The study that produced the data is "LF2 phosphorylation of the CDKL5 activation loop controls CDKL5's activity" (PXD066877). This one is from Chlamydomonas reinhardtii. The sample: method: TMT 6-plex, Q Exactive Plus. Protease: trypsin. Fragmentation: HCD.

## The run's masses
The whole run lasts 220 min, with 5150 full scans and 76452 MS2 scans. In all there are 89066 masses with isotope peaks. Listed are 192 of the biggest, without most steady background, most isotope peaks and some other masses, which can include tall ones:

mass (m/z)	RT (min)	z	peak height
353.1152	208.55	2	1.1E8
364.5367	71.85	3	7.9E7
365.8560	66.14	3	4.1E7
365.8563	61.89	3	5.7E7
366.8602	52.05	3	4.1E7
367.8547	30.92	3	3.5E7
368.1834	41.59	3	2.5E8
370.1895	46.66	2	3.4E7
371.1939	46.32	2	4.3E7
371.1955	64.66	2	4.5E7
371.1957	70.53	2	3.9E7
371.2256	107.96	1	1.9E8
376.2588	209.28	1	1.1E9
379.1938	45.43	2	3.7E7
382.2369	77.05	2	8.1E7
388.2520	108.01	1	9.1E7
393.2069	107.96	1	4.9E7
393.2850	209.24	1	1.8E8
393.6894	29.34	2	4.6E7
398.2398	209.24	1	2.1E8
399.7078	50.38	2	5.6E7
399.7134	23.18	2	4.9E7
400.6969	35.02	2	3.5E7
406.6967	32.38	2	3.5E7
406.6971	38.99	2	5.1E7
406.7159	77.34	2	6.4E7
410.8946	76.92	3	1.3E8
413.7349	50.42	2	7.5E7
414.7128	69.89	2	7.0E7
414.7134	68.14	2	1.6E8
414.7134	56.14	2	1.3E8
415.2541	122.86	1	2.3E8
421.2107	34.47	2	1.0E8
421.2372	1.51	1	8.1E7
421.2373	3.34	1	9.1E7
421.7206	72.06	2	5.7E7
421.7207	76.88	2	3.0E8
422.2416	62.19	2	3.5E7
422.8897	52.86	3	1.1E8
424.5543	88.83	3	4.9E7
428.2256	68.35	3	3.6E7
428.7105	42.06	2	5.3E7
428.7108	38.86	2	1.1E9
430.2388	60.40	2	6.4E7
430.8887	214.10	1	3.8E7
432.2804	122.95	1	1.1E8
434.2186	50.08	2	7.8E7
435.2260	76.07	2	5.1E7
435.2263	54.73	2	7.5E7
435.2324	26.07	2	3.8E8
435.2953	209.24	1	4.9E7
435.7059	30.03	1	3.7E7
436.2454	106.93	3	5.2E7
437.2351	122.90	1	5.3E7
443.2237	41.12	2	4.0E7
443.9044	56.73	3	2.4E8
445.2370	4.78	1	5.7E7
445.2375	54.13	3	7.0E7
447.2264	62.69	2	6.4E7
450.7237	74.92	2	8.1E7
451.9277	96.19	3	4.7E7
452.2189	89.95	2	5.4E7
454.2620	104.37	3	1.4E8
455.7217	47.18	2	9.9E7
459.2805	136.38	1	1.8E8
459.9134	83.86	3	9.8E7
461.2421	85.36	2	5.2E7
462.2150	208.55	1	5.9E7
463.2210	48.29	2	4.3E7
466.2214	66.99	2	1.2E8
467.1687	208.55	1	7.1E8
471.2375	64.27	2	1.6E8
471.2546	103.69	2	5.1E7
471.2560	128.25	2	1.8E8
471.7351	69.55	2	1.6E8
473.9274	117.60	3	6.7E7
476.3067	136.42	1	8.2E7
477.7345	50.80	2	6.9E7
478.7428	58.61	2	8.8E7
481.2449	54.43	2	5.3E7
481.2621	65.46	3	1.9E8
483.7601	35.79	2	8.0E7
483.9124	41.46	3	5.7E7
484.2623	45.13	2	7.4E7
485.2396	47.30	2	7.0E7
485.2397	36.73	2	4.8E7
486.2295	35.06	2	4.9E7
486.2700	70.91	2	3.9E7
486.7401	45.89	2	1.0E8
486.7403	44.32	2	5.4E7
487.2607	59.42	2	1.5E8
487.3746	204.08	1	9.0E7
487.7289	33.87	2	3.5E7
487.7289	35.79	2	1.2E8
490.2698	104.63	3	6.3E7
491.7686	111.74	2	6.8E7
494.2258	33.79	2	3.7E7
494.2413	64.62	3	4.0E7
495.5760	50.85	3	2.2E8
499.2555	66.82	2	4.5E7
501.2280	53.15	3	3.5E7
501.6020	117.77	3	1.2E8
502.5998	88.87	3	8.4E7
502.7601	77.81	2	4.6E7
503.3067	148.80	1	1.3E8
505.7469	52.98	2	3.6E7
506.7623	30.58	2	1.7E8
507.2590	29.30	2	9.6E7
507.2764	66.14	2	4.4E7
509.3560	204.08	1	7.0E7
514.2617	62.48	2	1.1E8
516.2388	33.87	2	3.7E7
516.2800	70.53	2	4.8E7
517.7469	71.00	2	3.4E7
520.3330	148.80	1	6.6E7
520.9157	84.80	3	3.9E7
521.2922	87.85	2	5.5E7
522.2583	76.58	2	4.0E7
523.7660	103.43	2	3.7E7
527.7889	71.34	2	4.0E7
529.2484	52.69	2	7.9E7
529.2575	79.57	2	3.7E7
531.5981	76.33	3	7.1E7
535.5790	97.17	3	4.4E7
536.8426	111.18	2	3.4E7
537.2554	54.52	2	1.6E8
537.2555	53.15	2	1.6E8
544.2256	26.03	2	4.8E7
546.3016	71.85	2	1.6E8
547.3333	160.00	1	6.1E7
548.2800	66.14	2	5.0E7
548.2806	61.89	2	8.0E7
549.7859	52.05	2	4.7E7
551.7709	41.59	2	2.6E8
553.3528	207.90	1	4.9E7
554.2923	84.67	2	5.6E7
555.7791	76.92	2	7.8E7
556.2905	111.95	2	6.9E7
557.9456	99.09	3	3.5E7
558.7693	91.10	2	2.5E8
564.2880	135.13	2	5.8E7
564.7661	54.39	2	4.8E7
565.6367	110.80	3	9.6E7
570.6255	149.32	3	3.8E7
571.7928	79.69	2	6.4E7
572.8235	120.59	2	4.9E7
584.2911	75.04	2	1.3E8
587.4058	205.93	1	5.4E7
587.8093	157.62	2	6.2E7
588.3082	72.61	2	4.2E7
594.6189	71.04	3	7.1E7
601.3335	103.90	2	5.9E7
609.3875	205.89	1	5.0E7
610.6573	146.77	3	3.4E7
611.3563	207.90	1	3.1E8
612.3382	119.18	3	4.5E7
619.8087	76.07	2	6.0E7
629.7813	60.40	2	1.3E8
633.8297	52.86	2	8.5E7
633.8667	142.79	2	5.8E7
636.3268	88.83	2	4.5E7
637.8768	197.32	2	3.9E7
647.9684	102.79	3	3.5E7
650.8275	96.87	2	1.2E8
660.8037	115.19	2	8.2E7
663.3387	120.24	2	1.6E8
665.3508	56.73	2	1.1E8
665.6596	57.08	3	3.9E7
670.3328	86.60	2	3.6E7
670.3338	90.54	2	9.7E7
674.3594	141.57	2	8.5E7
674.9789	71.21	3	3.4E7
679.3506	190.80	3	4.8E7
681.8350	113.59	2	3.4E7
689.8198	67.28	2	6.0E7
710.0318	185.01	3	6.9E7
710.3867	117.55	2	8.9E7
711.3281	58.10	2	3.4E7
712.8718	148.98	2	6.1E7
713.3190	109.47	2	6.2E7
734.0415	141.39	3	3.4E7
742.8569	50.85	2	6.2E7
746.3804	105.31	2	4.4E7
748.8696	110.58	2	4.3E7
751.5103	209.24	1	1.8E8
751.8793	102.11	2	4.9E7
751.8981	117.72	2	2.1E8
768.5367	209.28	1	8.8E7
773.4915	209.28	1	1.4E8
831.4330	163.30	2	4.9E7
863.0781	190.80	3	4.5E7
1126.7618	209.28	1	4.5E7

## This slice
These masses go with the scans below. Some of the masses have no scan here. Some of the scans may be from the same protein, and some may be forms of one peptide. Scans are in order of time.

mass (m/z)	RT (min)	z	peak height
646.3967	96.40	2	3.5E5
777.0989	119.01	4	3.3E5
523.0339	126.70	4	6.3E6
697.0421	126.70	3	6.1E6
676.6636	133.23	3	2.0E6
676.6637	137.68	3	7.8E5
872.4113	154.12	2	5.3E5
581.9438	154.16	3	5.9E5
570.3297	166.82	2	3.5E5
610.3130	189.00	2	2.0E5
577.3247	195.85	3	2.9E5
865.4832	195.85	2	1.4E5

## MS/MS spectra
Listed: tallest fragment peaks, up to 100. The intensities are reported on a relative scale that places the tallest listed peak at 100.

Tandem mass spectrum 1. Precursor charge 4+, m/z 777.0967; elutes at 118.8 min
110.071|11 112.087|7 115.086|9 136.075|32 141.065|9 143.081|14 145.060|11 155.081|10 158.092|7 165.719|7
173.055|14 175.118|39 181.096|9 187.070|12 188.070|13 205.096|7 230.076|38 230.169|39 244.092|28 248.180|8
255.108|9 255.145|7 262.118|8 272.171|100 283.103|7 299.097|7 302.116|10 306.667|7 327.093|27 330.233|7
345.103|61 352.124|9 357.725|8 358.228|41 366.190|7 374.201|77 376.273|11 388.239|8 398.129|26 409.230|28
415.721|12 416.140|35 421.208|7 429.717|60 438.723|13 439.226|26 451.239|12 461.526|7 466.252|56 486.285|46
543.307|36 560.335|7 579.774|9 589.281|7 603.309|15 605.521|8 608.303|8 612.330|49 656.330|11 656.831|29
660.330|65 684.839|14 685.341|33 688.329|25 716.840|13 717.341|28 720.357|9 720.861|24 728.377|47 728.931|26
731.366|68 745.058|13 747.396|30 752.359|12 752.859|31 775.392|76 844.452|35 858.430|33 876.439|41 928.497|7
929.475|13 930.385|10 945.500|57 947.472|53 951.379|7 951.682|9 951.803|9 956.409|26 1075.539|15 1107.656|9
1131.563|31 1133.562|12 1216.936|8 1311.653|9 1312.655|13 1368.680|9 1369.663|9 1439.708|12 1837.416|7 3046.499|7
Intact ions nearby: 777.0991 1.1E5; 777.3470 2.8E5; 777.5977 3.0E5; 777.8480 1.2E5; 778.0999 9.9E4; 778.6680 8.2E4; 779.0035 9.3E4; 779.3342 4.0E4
Fragment ions: 110.071 imm H, 112.087 imm R-NH3, 115.086 internal-AA-CO, 136.075 imm Y, 143.081 internal-AA, 145.060 internal-N[Deamidated]G-CO, 155.081 internal-GP, 158.092 y1-NH3, 173.055 internal-N[Deamidated]G, 175.118 y1, 187.070 internal-AN[Deamidated], 230.076 internal-N[Deamidated]GG, 230.169 tag ion, 244.092 internal-AN[Deamidated]G, 255.145 y2-NH3, 272.171 y2, 302.116 internal-GPM[Oxidation], 330.233 a1, 345.103 internal-N[Deamidated]GGD, 358.228 b1, 366.190 y7++, 409.230 y3, 466.252 y4, 486.285 b2, 543.307 b3, 603.309 y5, 612.330 b4-H3PO4, 656.330 y13-CH4SO++, 660.330 y6, 684.839 y14-CH4SO++, 688.329 y13++, 716.840 y14++, 720.357 y15-CH4SO++, 731.366 y7, 752.359 y15++, 775.392 b5-H3PO4, 844.452 y8, 876.439 b6-H3PO4, 945.500 y9, 947.472 b7-H3PO4, 956.409 b6-H2O, 1131.563 y11, 1311.653 y13-CH4SO, 1312.655 y13-CH4SO isotope, 1368.680 y14-CH4SO, 1439.708 y15-CH4SO
Sequence: [TMT6plex]-QQGS[Phospho]YTAN[Deamidated]GGDAAAAGPM[Oxidation]GETLAGHGHPR (probable)
Source protein: Serine aminopeptidase S33 domain-containing protein (CHLRE_09g390541v5, A0A2K3DE38)

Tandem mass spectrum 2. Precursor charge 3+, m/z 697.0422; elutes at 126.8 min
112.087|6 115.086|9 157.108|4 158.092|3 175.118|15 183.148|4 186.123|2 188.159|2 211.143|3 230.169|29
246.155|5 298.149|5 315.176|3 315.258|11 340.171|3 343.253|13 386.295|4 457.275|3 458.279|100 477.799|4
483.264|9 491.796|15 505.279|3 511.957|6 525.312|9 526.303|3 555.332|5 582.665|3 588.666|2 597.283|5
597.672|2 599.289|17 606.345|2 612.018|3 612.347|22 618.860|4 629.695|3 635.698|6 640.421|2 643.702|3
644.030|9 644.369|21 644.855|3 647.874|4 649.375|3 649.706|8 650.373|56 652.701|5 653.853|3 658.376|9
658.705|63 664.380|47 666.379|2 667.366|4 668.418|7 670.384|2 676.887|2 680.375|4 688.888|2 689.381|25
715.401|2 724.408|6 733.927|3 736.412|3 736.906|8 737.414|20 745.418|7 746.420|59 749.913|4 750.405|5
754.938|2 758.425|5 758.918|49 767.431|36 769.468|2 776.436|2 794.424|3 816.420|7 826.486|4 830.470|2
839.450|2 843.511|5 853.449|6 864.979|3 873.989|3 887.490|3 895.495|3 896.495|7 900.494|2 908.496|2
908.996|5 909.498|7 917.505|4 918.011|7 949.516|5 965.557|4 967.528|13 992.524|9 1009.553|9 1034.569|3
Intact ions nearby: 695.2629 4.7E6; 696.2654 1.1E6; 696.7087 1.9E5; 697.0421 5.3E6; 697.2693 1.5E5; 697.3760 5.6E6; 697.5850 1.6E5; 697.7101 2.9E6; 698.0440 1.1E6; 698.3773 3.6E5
Fragment ions: 112.087 imm R-NH3, 157.108 y1-H2O, 158.092 y1-NH3, 175.118 y1, 230.169 tag ion, 246.155 y2, 315.176 y3-H3PO4, 315.258 a1, 343.253 b1, 458.279 b2, 483.264 y5-H3PO4, 491.796 b7++, 505.279 y10-H3PO4++, 525.312 internal-PLTGR, 555.332 b3, 640.421 a4, 664.380 precursor-H3PO4+++, 668.418 b4, 676.887 b11++, 746.420 b12-NH3++, 754.938 b12++, 767.431 y15-H3PO4++, 769.468 b5, 816.420 y15++, 826.486 b6, 830.470 b14-NH3++, 965.557 b7-NH3, 1009.553 y10-H3PO4
Sequence: [TMT6plex]-IDPLTGRPTTARPAS[Phospho]AR (confident)
Source protein: Nephrocystin 3-like N-terminal domain-containing protein (CHLRE_01g039500v5, A0A2K3E799)

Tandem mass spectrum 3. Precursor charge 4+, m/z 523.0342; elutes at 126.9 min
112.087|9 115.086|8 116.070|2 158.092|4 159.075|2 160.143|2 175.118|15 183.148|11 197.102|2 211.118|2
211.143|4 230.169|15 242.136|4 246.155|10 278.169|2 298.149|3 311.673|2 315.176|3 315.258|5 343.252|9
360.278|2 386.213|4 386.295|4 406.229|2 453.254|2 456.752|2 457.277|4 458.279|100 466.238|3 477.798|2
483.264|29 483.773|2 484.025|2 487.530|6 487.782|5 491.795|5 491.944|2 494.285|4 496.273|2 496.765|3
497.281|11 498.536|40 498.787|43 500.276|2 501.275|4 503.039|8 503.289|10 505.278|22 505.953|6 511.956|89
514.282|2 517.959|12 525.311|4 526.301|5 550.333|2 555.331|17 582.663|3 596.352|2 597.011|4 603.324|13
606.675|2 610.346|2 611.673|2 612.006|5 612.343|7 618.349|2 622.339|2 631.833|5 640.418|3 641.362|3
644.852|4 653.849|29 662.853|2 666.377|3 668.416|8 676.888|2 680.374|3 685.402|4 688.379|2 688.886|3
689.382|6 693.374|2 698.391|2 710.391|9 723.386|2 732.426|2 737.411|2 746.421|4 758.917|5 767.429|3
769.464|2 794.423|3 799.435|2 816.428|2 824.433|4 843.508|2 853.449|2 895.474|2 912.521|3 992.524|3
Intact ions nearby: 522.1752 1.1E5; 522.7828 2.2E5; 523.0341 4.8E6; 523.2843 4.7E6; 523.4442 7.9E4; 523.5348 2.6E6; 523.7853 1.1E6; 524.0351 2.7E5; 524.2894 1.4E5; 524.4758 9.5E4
Same neutral mass as scan 2, in a different charge state and at about the same time. The peaks in common include scan 2's b2, b3, b4, b5, b7++, b11++, y1 and y2.
Fragment ions: 112.087 imm R-NH3, 158.092 y1-NH3, 175.118 y1, 230.169 tag ion, 242.136 y5-H3PO4++, 246.155 y2, 315.176 y3-H3PO4, 315.258 a1, 343.252 b1, 386.213 y4-H3PO4, 406.229 y8-H3PO4++, 456.752 y9-H3PO4++, 458.279 b2, 483.264 y5-H3PO4, 491.795 b7++, 498.536 precursor-H3PO4++++, 498.787 precursor-H3PO4++++ isotope, 505.278 y10-H3PO4++, 525.311 internal-PLTGR, 555.331 b3, 640.418 a4, 641.362 b10++, 668.416 b4, 676.888 b11++, 746.421 b12-NH3++, 767.429 y15-H3PO4++, 769.464 b5
Sequence: [TMT6plex]-IDPLTGRPTTARPAS[Phospho]AR (probable); [TMT6plex]-IDPLTGRPTT[Phospho]ARPASAR (unlikely)
Source protein: Nephrocystin 3-like N-terminal domain-containing protein (CHLRE_01g039500v5, A0A2K3E799)

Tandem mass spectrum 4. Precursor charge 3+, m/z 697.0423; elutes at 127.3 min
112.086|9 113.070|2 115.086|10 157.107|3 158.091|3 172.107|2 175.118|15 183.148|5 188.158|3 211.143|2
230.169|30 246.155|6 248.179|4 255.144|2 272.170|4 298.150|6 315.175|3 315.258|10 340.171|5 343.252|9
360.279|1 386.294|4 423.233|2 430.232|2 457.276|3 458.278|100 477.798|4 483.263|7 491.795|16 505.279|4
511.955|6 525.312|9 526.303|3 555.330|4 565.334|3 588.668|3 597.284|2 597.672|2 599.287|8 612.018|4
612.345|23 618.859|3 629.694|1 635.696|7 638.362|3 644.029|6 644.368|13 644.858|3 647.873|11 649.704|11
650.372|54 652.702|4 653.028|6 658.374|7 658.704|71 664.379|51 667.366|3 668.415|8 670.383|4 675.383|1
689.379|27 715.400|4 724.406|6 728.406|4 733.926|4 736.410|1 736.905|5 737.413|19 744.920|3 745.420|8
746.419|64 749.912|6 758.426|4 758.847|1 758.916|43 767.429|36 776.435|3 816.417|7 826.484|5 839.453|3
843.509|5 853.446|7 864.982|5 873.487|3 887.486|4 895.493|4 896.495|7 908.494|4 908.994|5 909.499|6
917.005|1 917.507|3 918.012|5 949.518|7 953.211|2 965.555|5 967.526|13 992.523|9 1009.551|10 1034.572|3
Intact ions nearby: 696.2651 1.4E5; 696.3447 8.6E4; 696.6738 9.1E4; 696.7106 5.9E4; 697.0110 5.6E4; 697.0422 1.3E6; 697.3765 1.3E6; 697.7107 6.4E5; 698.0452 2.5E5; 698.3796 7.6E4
Same precursor as scan 2. The peaks in common include scan 2's b2, b3, b4, b6, b7++, y1, y2 and y15++.
Fragment ions: 112.086 imm R-NH3, 157.107 y1-H2O, 158.091 y1-NH3, 175.118 y1, 230.169 tag ion, 246.155 y2, 315.175 y3-H3PO4, 315.258 a1, 343.252 b1, 458.278 b2, 483.263 y5-H3PO4, 491.795 b7++, 505.279 y10-H3PO4++, 525.312 internal-PLTGR, 555.330 b3, 664.379 precursor-H3PO4+++, 668.415 b4, 746.419 b12-NH3++, 767.429 y15-H3PO4++, 816.417 y15++, 826.484 b6, 873.487 b15-H3PO4++, 965.555 b7-NH3, 1009.551 y10-H3PO4
Sequence: [TMT6plex]-IDPLTGRPTTARPAS[Phospho]AR (likely); [TMT6plex]-IDPLTGRPTT[Phospho]ARPASAR (unlikely); [TMT6plex]-IDPLTGRPT[Phospho]TARPASAR (unlikely)
Source protein: Nephrocystin 3-like N-terminal domain-containing protein (CHLRE_01g039500v5, A0A2K3E799)

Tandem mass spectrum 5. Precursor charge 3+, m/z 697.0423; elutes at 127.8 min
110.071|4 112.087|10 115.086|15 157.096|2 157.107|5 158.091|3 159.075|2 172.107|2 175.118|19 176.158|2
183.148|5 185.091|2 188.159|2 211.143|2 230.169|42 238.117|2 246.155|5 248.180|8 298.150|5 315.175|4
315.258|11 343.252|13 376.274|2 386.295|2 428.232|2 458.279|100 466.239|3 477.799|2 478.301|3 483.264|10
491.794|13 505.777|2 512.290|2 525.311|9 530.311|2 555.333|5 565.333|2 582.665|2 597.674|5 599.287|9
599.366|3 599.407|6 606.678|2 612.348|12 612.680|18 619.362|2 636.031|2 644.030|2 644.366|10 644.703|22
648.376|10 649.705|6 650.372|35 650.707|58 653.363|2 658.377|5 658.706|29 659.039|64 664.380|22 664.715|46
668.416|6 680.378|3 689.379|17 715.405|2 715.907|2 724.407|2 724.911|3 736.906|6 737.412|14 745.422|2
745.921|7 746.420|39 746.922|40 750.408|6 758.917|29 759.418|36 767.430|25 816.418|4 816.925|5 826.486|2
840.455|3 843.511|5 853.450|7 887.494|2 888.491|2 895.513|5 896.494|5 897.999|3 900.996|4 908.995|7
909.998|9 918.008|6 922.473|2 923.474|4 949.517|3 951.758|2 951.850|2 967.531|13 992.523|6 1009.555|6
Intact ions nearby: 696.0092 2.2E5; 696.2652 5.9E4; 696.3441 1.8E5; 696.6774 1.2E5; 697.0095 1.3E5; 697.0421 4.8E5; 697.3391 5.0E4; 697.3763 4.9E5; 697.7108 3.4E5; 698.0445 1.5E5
The same precursor as scan 2. Shared peaks include that scan's b2, b3, b4, b6, b7++, y1, y2 and y15++.
Fragment ions: 112.087 imm R-NH3, 157.107 y1-H2O, 158.091 y1-NH3, 175.118 y1, 230.169 tag ion, 246.155 y2, 315.175 y3-H3PO4, 315.258 a1, 343.252 b1, 458.279 b2, 483.264 y5-H3PO4, 491.794 b7++, 525.311 internal-PLTGR, 555.333 b3, 664.380 precursor-H3PO4+++, 664.715 precursor-H3PO4+++ isotope, 668.416 b4, 746.420 b12-NH3++, 746.922 b12-NH3++ isotope, 767.430 y15-H3PO4++, 816.418 y15++, 816.925 y15++ isotope, 826.486 b6, 922.473 b15++, 1009.555 y10-H3PO4
Sequence: [TMT6plex]-IDPLTGRPTTARPAS[Phospho]AR (likely); [TMT6plex]-IDPLTGRPTT[Phospho]ARPASAR (unlikely); [TMT6plex]-IDPLTGRPT[Phospho]TARPASAR (unlikely)
Source protein: Nephrocystin 3-like N-terminal domain-containing protein (CHLRE_01g039500v5, A0A2K3E799)

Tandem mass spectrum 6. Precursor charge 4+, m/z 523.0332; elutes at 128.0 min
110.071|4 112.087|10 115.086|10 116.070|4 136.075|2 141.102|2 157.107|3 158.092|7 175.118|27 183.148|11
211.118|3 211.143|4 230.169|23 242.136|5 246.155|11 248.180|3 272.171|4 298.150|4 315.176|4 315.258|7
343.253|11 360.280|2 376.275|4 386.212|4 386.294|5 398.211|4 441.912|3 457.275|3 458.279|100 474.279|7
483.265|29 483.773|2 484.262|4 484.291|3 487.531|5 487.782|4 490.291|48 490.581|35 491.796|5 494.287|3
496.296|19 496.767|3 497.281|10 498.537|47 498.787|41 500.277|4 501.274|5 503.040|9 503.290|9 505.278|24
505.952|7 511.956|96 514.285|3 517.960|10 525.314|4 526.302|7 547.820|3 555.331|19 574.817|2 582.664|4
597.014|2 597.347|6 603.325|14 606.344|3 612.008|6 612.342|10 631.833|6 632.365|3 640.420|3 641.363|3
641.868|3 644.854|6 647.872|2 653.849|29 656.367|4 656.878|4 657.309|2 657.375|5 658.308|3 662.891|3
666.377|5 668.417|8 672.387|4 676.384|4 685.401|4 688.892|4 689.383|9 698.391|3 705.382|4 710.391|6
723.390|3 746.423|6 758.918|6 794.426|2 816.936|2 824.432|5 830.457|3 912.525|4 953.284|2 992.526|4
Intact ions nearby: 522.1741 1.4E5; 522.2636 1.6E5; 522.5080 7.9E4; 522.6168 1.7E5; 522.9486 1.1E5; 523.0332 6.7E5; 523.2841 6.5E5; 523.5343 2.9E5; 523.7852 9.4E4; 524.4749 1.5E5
Fragment ions: 112.087 imm R-NH3, 157.107 y1-H2O, 158.092 y1-NH3, 175.118 y1, 230.169 tag ion, 242.136 y5-H3PO4++, 246.155 y2, 315.176 y3-H3PO4, 315.258 a1, 343.253 b1, 386.212 y4-H3PO4, 458.279 b2, 483.265 y5-H3PO4, 491.796 b7++, 498.537 precursor-H3PO4++++, 498.787 precursor-H3PO4++++ isotope, 505.278 y10-H3PO4++, 525.314 internal-PLTGR, 555.331 b3, 632.365 b10-H2O++, 640.420 a4, 641.363 b10++, 641.868 b10++ isotope, 668.417 b4, 746.423 b12-NH3++
Sequence: [TMT6plex]-IDPLTGRPTTARPAS[Phospho]AR (unlikely); [TMT6plex]-IDPLTGRPTT[Phospho]ARPASAR (unlikely); [TMT6plex]-IDPLTGRPT[Phospho]TARPASAR (unlikely)
Source protein: Nephrocystin 3-like N-terminal domain-containing protein (CHLRE_01g039500v5, A0A2K3E799)

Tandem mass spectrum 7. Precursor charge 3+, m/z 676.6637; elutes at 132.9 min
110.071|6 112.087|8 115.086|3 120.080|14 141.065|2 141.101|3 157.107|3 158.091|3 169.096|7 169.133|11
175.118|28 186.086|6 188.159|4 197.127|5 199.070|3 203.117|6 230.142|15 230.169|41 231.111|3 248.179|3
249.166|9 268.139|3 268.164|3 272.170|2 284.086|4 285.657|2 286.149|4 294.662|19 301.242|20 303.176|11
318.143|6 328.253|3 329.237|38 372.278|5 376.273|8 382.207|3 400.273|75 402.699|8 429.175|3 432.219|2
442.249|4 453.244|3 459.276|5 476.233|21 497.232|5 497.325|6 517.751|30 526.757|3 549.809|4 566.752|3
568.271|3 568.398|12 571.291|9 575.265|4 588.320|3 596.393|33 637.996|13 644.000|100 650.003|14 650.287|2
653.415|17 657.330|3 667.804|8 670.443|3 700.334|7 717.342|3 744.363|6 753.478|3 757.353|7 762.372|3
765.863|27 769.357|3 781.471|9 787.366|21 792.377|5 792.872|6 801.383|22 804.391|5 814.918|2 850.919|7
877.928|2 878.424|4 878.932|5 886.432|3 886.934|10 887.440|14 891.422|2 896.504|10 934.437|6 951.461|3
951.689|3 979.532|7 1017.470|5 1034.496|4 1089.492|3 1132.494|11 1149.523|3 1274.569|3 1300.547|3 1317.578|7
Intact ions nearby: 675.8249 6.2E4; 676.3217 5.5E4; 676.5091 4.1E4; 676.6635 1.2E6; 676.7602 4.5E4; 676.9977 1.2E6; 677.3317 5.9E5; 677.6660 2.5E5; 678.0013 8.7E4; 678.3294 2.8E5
Fragment ions: 112.087 imm R-NH3, 120.080 imm F, 141.101 internal-AP-CO, 157.107 y1-H2O, 158.091 y1-NH3, 169.096 internal-AP, 169.133 internal-PV-CO, 175.118 y1, 186.086 internal-GQ, 197.127 internal-PV, 230.142 y3++, 230.169 tag ion, 268.164 internal-APV, 285.657 y4-H2O++, 286.149 y2-NH3, 294.662 y4++, 301.242 a1, 303.176 y2, 329.237 b1, 372.278 a2, 382.207 internal-PVGQ, 400.273 b2, 402.699 y6++, 442.249 y3-NH3, 459.276 y3, 476.233 y7++, 497.232 internal-PVGQD, 497.325 b3, 517.751 y8-H3PO4++, 568.398 a4, 571.291 y4-NH3, 575.265 y9-H3PO4++, 588.320 y4, 596.393 b4, 644.000 precursor-H3PO4+++, 653.415 b5, 667.804 y11-H3PO4++, 700.334 y5-NH3, 717.342 y12-H3PO4++, 753.478 a6, 765.863 y13-H3PO4++, 781.471 b6, 787.366 y6-NH3, 801.383 y14-H3PO4++, 804.391 y6, 896.504 b7, 934.437 y7-NH3, 951.461 y7, 979.532 b8-H3PO4, 1034.496 y8-H3PO4, 1149.523 y9-H3PO4
Sequence: [TMT6plex]-VAPVGQDT[Phospho]FSEERQR (confident)
Source protein: Trichohyalin-plectin-homology domain-containing protein (CHLRE_02g078550v5, A0A2K3E0E3)

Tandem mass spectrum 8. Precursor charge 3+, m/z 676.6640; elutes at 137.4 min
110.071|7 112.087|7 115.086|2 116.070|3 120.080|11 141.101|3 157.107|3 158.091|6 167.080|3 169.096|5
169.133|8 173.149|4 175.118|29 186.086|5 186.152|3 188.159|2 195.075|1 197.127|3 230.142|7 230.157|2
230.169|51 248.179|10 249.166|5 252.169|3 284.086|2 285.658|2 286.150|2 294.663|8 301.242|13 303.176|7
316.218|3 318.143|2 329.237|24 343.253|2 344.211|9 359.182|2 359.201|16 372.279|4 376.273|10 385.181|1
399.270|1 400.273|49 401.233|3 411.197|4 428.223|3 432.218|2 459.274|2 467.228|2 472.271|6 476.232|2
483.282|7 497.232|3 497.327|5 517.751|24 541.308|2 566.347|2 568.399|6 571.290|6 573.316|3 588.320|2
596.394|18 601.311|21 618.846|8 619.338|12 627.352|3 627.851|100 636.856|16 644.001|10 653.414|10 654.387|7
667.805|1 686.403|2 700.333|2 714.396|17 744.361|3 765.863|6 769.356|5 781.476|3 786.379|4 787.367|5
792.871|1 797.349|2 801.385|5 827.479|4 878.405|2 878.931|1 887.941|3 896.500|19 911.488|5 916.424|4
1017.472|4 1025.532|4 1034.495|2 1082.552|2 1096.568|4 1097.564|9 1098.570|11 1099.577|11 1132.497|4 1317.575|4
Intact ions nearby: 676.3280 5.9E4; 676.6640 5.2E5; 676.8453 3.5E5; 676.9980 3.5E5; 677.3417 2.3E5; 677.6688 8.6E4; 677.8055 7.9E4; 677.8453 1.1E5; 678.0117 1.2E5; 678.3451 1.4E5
The same precursor as scan 7, but 4 min later. Shared peaks include that scan's b7, y1, y2, y3, y3++, y4, y4++ and y7++.
Fragment ions: 112.087 imm R-NH3, 120.080 imm F, 157.107 y1-H2O, 158.091 y1-NH3, 175.118 y1, 230.142 y3++, 230.169 tag ion, 285.658 y4-H2O++, 286.150 y2-NH3, 294.663 y4++, 301.242 a1, 303.176 y2, 329.237 b1, 359.182 y5++, 372.279 a2, 400.273 b2, 459.274 y3, 467.228 y7-H2O++, 476.232 y7++, 497.232 internal-PVGQD, 497.327 b3, 517.751 y8-H3PO4++, 568.399 a4, 571.290 y4-NH3, 588.320 y4, 596.394 b4, 644.001 precursor-H3PO4+++, 653.414 b5, 667.805 y11-H3PO4++, 700.333 y5-NH3, 765.863 y13-H3PO4++, 781.476 b6, 786.379 y6-H2O, 787.367 y6-NH3, 801.385 y14-H3PO4++, 896.500 b7, 1034.495 y8-H3PO4
Sequence: [TMT6plex]-VAPVGQDT[Phospho]FSEERQR (likely); [TMT6plex]-VAPVGQDTFS[Phospho]EERQR (unlikely)
Source protein: Trichohyalin-plectin-homology domain-containing protein (CHLRE_02g078550v5, A0A2K3E0E3)

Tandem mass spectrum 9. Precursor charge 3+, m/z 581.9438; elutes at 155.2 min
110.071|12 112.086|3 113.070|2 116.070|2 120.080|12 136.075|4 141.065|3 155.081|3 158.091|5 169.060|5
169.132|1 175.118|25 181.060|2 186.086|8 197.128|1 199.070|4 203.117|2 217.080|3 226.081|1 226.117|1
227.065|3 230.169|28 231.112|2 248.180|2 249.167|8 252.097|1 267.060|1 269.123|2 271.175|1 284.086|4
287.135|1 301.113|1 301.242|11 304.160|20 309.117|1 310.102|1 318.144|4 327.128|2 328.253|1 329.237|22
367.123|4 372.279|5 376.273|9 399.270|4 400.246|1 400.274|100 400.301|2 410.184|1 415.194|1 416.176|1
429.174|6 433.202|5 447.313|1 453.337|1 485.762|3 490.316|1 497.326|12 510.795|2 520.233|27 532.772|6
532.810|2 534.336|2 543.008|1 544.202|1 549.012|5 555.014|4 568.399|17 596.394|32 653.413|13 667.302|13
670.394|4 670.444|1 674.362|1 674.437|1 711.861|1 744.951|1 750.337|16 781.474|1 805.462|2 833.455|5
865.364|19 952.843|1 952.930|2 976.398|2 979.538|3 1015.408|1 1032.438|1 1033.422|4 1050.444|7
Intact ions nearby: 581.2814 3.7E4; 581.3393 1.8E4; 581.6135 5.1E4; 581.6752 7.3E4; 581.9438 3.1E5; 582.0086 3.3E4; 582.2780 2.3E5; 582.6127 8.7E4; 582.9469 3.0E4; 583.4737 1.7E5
Against scan 7, the neutral mass is about 284.16 Da lighter. The peaks in common include that scan's b1, b2, b3, b4, b5, b6 and y1. Shifted by that mass: that scan's y4 to 304.160 (y2 here), y6 to 520.233 (y4 here), y7 to 667.302 (y5 here).
Fragment ions: 112.086 imm R-NH3, 120.080 imm F, 158.091 y1-NH3, 169.132 internal-PV-CO, 175.118 y1, 186.086 internal-GQ, 197.128 internal-PV, 199.070 internal-SE-H2O, 217.080 internal-SE, 230.169 tag ion, 287.135 y2-NH3, 301.113 internal-GQD, 301.242 a1, 304.160 y2, 329.237 b1, 372.279 a2, 400.274 b2, 415.194 y3-H2O, 416.176 y3-NH3, 433.202 y3, 497.326 b3, 520.233 y4, 568.399 a4, 596.394 b4, 653.413 b5, 667.302 y5, 750.337 y6-H3PO4, 781.474 b6, 865.364 y7-H3PO4, 979.538 b8-H3PO4, 1050.444 y9-H3PO4
Sequence: [TMT6plex]-VAPVGQDT[Phospho]FSEER (confident)
Source protein: Trichohyalin-plectin-homology domain-containing protein (CHLRE_02g078550v5, A0A2K3E0E3)

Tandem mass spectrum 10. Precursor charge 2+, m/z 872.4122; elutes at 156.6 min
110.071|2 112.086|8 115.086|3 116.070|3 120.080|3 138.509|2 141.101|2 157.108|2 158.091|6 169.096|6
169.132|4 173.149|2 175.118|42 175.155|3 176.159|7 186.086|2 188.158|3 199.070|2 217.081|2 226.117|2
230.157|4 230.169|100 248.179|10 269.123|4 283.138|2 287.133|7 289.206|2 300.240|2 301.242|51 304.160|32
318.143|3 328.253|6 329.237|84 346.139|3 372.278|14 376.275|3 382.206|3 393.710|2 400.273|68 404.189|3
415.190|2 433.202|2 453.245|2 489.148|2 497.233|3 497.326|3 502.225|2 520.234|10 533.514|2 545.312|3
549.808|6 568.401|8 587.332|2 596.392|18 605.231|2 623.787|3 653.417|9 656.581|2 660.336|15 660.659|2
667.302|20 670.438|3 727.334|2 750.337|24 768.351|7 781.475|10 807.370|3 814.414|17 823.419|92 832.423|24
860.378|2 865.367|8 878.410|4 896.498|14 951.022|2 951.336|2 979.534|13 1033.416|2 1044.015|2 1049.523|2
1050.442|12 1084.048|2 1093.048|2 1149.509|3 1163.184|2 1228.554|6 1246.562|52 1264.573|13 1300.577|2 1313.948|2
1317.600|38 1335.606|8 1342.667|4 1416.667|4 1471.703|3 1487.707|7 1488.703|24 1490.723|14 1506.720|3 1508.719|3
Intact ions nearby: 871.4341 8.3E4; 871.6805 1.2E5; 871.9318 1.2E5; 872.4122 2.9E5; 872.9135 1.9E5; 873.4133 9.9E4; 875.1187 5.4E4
The same neutral mass as scan 9, at another charge. Recurring here: scan 9's b4, b5, b6, y1, y2, y3, y4 and y5.
Fragment ions: 112.086 imm R-NH3, 120.080 imm F, 141.101 internal-AP-CO, 157.108 y1-H2O, 158.091 y1-NH3, 169.096 internal-AP, 175.118 y1, 186.086 internal-GQ, 199.070 internal-SE-H2O, 217.081 internal-SE, 230.169 tag ion, 287.133 y2-NH3, 301.242 a1, 304.160 y2, 329.237 b1, 372.278 a2, 382.206 internal-PVGQ, 400.273 b2, 415.190 y3-H2O, 433.202 y3, 497.233 internal-PVGQD, 497.326 b3, 502.225 y4-H2O, 520.234 y4, 568.401 a4, 596.392 b4, 623.787 y11-H3PO4++, 653.417 b5, 667.302 y5, 750.337 y6-H3PO4, 781.475 b6, 823.419 precursor-H3PO4++, 865.367 y7-H3PO4, 896.498 b7, 979.534 b8-H3PO4, 1050.442 y9-H3PO4, 1149.509 y10-H3PO4, 1246.562 y11-H3PO4, 1317.600 y12-H3PO4, 1342.667 b11-H3PO4
Sequence: [TMT6plex]-VAPVGQDT[Phospho]FSEER (confident)
Source protein: Trichohyalin-plectin-homology domain-containing protein (CHLRE_02g078550v5, A0A2K3E0E3)

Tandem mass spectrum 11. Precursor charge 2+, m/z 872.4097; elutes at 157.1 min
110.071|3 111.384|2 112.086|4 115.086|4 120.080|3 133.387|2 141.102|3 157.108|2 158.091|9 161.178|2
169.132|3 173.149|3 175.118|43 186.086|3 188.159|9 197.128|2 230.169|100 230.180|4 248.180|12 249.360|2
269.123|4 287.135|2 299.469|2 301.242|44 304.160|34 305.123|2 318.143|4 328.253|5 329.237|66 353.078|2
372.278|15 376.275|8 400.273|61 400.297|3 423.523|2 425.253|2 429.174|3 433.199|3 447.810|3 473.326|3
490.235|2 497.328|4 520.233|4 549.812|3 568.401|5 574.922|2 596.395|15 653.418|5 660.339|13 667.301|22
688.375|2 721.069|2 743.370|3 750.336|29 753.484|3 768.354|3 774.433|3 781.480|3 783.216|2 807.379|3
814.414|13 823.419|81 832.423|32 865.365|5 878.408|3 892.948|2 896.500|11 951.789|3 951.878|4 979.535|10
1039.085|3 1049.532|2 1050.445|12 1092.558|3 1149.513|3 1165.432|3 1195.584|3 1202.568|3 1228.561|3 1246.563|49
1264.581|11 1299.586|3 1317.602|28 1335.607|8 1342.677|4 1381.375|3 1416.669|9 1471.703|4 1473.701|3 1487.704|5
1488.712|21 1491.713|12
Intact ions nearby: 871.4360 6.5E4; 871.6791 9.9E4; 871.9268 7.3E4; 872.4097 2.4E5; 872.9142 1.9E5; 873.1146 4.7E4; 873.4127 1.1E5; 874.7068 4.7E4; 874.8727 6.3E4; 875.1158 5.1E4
Same neutral mass as scan 9, at another charge, but 2 min later. Shared peaks include that scan's b4, b5, b6, y1, y2, y3, y4 and y5.
Fragment ions: 112.086 imm R-NH3, 120.080 imm F, 157.108 y1-H2O, 158.091 y1-NH3, 169.132 internal-PV-CO, 175.118 y1, 186.086 internal-GQ, 197.128 internal-PV, 230.169 tag ion, 287.135 y2-NH3, 301.242 a1, 304.160 y2, 329.237 b1, 372.278 a2, 400.273 b2, 433.199 y3, 497.328 b3, 520.233 y4, 568.401 a4, 596.395 b4, 653.418 b5, 667.301 y5, 750.336 y6-H3PO4, 781.480 b6, 823.419 precursor-H3PO4++, 865.365 y7-H3PO4, 896.500 b7, 979.535 b8-H3PO4, 1050.445 y9-H3PO4, 1149.513 y10-H3PO4, 1246.563 y11-H3PO4, 1317.602 y12-H3PO4, 1342.677 b11-H3PO4
Sequence: [TMT6plex]-VAPVGQDT[Phospho]FSEER (confident)
Source protein: Trichohyalin-plectin-homology domain-containing protein (CHLRE_02g078550v5, A0A2K3E0E3)

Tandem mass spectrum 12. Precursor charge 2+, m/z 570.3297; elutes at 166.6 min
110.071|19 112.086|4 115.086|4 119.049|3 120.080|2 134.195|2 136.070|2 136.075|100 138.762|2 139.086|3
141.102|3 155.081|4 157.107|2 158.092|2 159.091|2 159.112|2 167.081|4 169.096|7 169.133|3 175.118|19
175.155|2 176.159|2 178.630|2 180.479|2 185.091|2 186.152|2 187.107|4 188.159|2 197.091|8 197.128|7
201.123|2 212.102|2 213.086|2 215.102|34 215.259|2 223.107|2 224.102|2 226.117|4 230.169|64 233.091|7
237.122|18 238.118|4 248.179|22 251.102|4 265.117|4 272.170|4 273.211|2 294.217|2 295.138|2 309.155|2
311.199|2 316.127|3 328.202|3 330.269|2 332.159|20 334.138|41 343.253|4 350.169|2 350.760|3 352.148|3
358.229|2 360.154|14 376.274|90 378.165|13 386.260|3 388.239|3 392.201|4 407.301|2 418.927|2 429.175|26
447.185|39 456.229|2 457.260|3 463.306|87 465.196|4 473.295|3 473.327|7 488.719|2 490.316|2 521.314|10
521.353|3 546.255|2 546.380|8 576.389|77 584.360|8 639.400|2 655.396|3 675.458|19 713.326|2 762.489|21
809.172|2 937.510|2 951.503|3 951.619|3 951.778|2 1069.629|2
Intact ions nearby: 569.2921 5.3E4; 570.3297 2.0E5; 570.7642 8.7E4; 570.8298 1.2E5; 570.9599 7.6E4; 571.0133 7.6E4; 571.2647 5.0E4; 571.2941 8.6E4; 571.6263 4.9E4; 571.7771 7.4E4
Fragment ions: 136.075 imm Y, 187.107 a2, 197.091 b2-H2O, 201.123 internal-IS, 215.102 b2, 223.107 internal-YS-CO, 230.169 tag ion, 233.091 internal-YS-H2O, 237.122 internal-TY-CO, 251.102 internal-YS, 265.117 internal-TY, 334.138 internal-TYS-H2O, 350.169 a3, 352.148 internal-TYS, 360.154 b3-H2O, 376.274 y1, 378.165 b3, 447.185 b4-H2O, 463.306 y2, 465.196 b4, 546.255 b5-H2O, 576.389 y3, 675.458 y4, 762.489 y5
Sequence: [Acetyl]-ATYSVISK[TMT6plex] (confident)
Source protein: Trichohyalin-plectin-homology domain-containing protein (CHLRE_02g078550v5, A0A2K3E0E3)

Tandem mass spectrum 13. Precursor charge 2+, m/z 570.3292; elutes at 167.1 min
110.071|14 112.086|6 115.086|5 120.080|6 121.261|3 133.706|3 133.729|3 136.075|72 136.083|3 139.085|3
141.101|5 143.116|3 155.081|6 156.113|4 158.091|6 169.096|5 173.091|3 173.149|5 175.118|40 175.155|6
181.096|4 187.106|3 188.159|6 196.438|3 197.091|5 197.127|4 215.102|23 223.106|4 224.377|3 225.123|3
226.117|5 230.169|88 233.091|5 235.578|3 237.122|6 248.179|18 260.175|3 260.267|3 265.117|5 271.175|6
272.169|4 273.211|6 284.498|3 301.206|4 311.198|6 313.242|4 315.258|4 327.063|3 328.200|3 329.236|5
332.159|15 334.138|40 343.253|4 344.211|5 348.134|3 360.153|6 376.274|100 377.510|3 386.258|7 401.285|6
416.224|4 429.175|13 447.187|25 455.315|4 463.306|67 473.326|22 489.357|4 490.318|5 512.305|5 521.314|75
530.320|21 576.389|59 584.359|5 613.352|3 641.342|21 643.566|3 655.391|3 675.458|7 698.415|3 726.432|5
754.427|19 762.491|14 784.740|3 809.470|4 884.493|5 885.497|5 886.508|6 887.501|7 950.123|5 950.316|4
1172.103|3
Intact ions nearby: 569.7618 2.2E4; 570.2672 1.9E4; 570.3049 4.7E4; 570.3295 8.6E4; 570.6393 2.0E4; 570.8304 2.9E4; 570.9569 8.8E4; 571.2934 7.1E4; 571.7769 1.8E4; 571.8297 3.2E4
Same precursor as scan 12. Shared peaks include that scan's b2, y1, y2, y3, y4 and y5.
Fragment ions: 136.075 imm Y, 187.106 a2, 197.091 b2-H2O, 215.102 b2, 230.169 tag ion, 360.153 b3-H2O, 376.274 y1, 447.187 b4-H2O, 463.306 y2, 576.389 y3, 675.458 y4, 762.491 y5
Sequence: [Acetyl]-ATYSVISK[TMT6plex] (confident)
Source protein: Trichohyalin-plectin-homology domain-containing protein (CHLRE_02g078550v5, A0A2K3E0E3)

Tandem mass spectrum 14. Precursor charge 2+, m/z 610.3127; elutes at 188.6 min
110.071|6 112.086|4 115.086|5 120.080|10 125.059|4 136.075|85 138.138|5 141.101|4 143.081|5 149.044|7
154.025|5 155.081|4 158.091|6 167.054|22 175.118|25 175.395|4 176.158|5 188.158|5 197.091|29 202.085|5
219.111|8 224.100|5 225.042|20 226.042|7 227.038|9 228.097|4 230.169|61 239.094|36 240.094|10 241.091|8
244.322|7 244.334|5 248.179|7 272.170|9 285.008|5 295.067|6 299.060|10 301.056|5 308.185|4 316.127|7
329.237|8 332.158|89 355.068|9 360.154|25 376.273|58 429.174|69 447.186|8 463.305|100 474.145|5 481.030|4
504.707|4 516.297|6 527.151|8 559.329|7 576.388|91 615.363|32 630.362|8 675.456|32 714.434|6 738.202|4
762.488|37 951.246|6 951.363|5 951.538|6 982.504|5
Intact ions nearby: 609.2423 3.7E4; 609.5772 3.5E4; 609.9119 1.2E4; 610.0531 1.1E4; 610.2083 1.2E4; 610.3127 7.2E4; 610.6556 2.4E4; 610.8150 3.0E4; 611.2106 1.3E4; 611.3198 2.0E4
Relative to scan 12, this peptide measures about 79.97 Da heavier. Shared peaks include scan 12's y1, y2, y3, y4 and y5. Shifted by that mass: that scan's b2 to 295.067.
Fragment ions: 136.075 imm Y, 197.091 b2-H3PO4, 230.169 tag ion, 295.067 b2, 360.154 b3-H3PO4, 376.273 y1, 447.186 b4-H3PO4, 463.305 y2, 527.151 b4-H2O, 576.388 y3, 675.456 y4, 762.488 y5
Sequence: [Acetyl]-AT[Phospho]YSVISK[TMT6plex] (confident)
Source protein: Trichohyalin-plectin-homology domain-containing protein (CHLRE_02g078550v5, A0A2K3E0E3)

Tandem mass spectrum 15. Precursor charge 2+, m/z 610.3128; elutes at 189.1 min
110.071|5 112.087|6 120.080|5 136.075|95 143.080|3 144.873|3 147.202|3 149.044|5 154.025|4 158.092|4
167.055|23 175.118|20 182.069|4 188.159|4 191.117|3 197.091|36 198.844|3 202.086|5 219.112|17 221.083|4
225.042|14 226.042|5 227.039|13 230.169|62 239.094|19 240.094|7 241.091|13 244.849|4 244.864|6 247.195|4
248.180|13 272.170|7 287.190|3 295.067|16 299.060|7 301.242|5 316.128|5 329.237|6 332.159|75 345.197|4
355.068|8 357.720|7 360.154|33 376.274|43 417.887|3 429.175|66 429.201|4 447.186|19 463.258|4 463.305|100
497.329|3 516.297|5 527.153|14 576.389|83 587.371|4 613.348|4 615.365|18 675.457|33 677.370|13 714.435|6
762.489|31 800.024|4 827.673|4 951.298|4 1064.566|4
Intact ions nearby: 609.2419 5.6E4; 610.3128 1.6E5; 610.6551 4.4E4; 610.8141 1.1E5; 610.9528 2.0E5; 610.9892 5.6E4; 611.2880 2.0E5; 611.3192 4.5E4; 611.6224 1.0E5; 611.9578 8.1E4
The same precursor as scan 14. The peaks in common include scan 14's b2, y1, y2, y3, y4 and y5.
Fragment ions: 136.075 imm Y, 197.091 b2-H3PO4, 230.169 tag ion, 295.067 b2, 360.154 b3-H3PO4, 376.274 y1, 447.186 b4-H3PO4, 463.305 y2, 527.153 b4-H2O, 576.389 y3, 675.457 y4, 762.489 y5
Sequence: [Acetyl]-AT[Phospho]YSVISK[TMT6plex] (confident)
Source protein: Trichohyalin-plectin-homology domain-containing protein (CHLRE_02g078550v5, A0A2K3E0E3)

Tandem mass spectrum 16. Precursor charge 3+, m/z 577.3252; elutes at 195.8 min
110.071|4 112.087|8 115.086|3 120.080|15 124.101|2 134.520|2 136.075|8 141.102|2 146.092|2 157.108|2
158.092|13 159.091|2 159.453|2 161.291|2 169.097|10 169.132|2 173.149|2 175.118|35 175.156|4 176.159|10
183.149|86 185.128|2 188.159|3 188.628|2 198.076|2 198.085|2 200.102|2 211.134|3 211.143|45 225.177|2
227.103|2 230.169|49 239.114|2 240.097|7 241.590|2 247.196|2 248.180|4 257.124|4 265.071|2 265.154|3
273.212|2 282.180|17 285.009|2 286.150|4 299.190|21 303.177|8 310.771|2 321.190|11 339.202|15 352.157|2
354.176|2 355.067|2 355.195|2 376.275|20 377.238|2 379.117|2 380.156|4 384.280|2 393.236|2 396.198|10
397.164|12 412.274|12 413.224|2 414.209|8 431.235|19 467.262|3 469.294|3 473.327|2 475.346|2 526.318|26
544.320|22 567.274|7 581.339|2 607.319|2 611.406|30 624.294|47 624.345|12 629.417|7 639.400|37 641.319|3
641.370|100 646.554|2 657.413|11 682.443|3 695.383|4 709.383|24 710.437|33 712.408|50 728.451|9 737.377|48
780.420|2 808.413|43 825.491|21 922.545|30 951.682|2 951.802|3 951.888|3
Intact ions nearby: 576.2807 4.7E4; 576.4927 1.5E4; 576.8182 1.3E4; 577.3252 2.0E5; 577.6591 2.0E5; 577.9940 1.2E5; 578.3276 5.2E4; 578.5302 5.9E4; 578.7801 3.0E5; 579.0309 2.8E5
Fragment ions: 112.087 imm R-NH3, 141.102 internal-AP-CO, 157.108 y1-H2O, 158.092 y1-NH3, 169.097 internal-AP, 175.118 y1, 183.149 internal-PL-CO, 185.128 internal-LA, 211.143 internal-PL, 230.169 tag ion, 257.124 internal-QQ, 282.180 internal-LAP, 286.150 y2-NH3, 303.177 y2, 321.190 y5++, 339.202 internal-PIQ, 397.164 b1, 412.274 b2-H3PO4, 413.224 y3-H2O, 414.209 y3-NH3, 431.235 y3, 467.262 internal-PIQQ, 469.294 b3-H3PO4, 526.318 b4-H3PO4, 544.320 y4, 567.274 b3, 624.294 b4, 624.345 y5-NH3, 639.400 b5-H3PO4, 641.370 y5, 695.383 y6-NH3, 709.383 a5, 710.437 b6-H3PO4, 712.408 y6, 737.377 b5, 780.420 a6, 808.413 b6, 825.491 y7, 922.545 y8
Sequence: [TMT6plex]-S[Phospho]IGGLAPLAPIQQR (confident)
Source protein: Serine aminopeptidase S33 domain-containing protein (CHLRE_09g390541v5, A0A2K3DE38)

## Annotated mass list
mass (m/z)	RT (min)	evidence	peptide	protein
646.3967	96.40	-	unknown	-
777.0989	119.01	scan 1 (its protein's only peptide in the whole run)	[TMT6plex]-QQGS[Phospho]YTAN[Deamidated]GGDAAAAGPM[Oxidation]GETLAGHGHPR	Serine aminopeptidase S33 domain-containing protein (A0A2K3DE38) (rests on one peptide)
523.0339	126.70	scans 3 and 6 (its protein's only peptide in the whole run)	[TMT6plex]-IDPLTGRPTTARPAS[Phospho]AR (site uncertain)	Nephrocystin 3-like N-terminal domain-containing protein (A0A2K3E799) (rests on one peptide)
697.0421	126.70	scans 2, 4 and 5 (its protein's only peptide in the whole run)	[TMT6plex]-IDPLTGRPTTARPAS[Phospho]AR	Nephrocystin 3-like N-terminal domain-containing protein (A0A2K3E799) (rests on one peptide)
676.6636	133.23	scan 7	[TMT6plex]-VAPVGQDT[Phospho]FSEERQR	Trichohyalin-plectin-homology domain-containing protein (A0A2K3E0E3)
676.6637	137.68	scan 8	[TMT6plex]-VAPVGQDT[Phospho]FSEERQR (site uncertain)	Trichohyalin-plectin-homology domain-containing protein (A0A2K3E0E3)
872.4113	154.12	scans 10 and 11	[TMT6plex]-VAPVGQDT[Phospho]FSEER	Trichohyalin-plectin-homology domain-containing protein (A0A2K3E0E3)
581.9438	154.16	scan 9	[TMT6plex]-VAPVGQDT[Phospho]FSEER	Trichohyalin-plectin-homology domain-containing protein (A0A2K3E0E3)
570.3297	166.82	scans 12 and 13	[Acetyl]-ATYSVISK[TMT6plex]	Trichohyalin-plectin-homology domain-containing protein (A0A2K3E0E3)
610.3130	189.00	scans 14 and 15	[Acetyl]-AT[Phospho]YSVISK[TMT6plex]	Trichohyalin-plectin-homology domain-containing protein (A0A2K3E0E3)
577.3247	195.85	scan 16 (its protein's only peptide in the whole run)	[TMT6plex]-S[Phospho]IGGLAPLAPIQQR	Serine aminopeptidase S33 domain-containing protein (A0A2K3DE38) (rests on one peptide)
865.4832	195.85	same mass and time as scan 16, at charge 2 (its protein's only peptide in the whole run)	[TMT6plex]-S[Phospho]IGGLAPLAPIQQR	Serine aminopeptidase S33 domain-containing protein (A0A2K3DE38) (rests on one peptide)

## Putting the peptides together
- Scans 1 and 16: 2 peptides of Serine aminopeptidase S33 domain-containing protein (CHLRE_09g390541v5, A0A2K3DE38). These scans cover residues 474-502 and 574-587 of its 636 residues.
- Scans 7, 8, 9, 10, 11, 12, 13, 14 and 15: 3 peptides of Trichohyalin-plectin-homology domain-containing protein (CHLRE_02g078550v5, A0A2K3E0E3). These scans cover residues 2-9 and 19-33 of its 462 residues.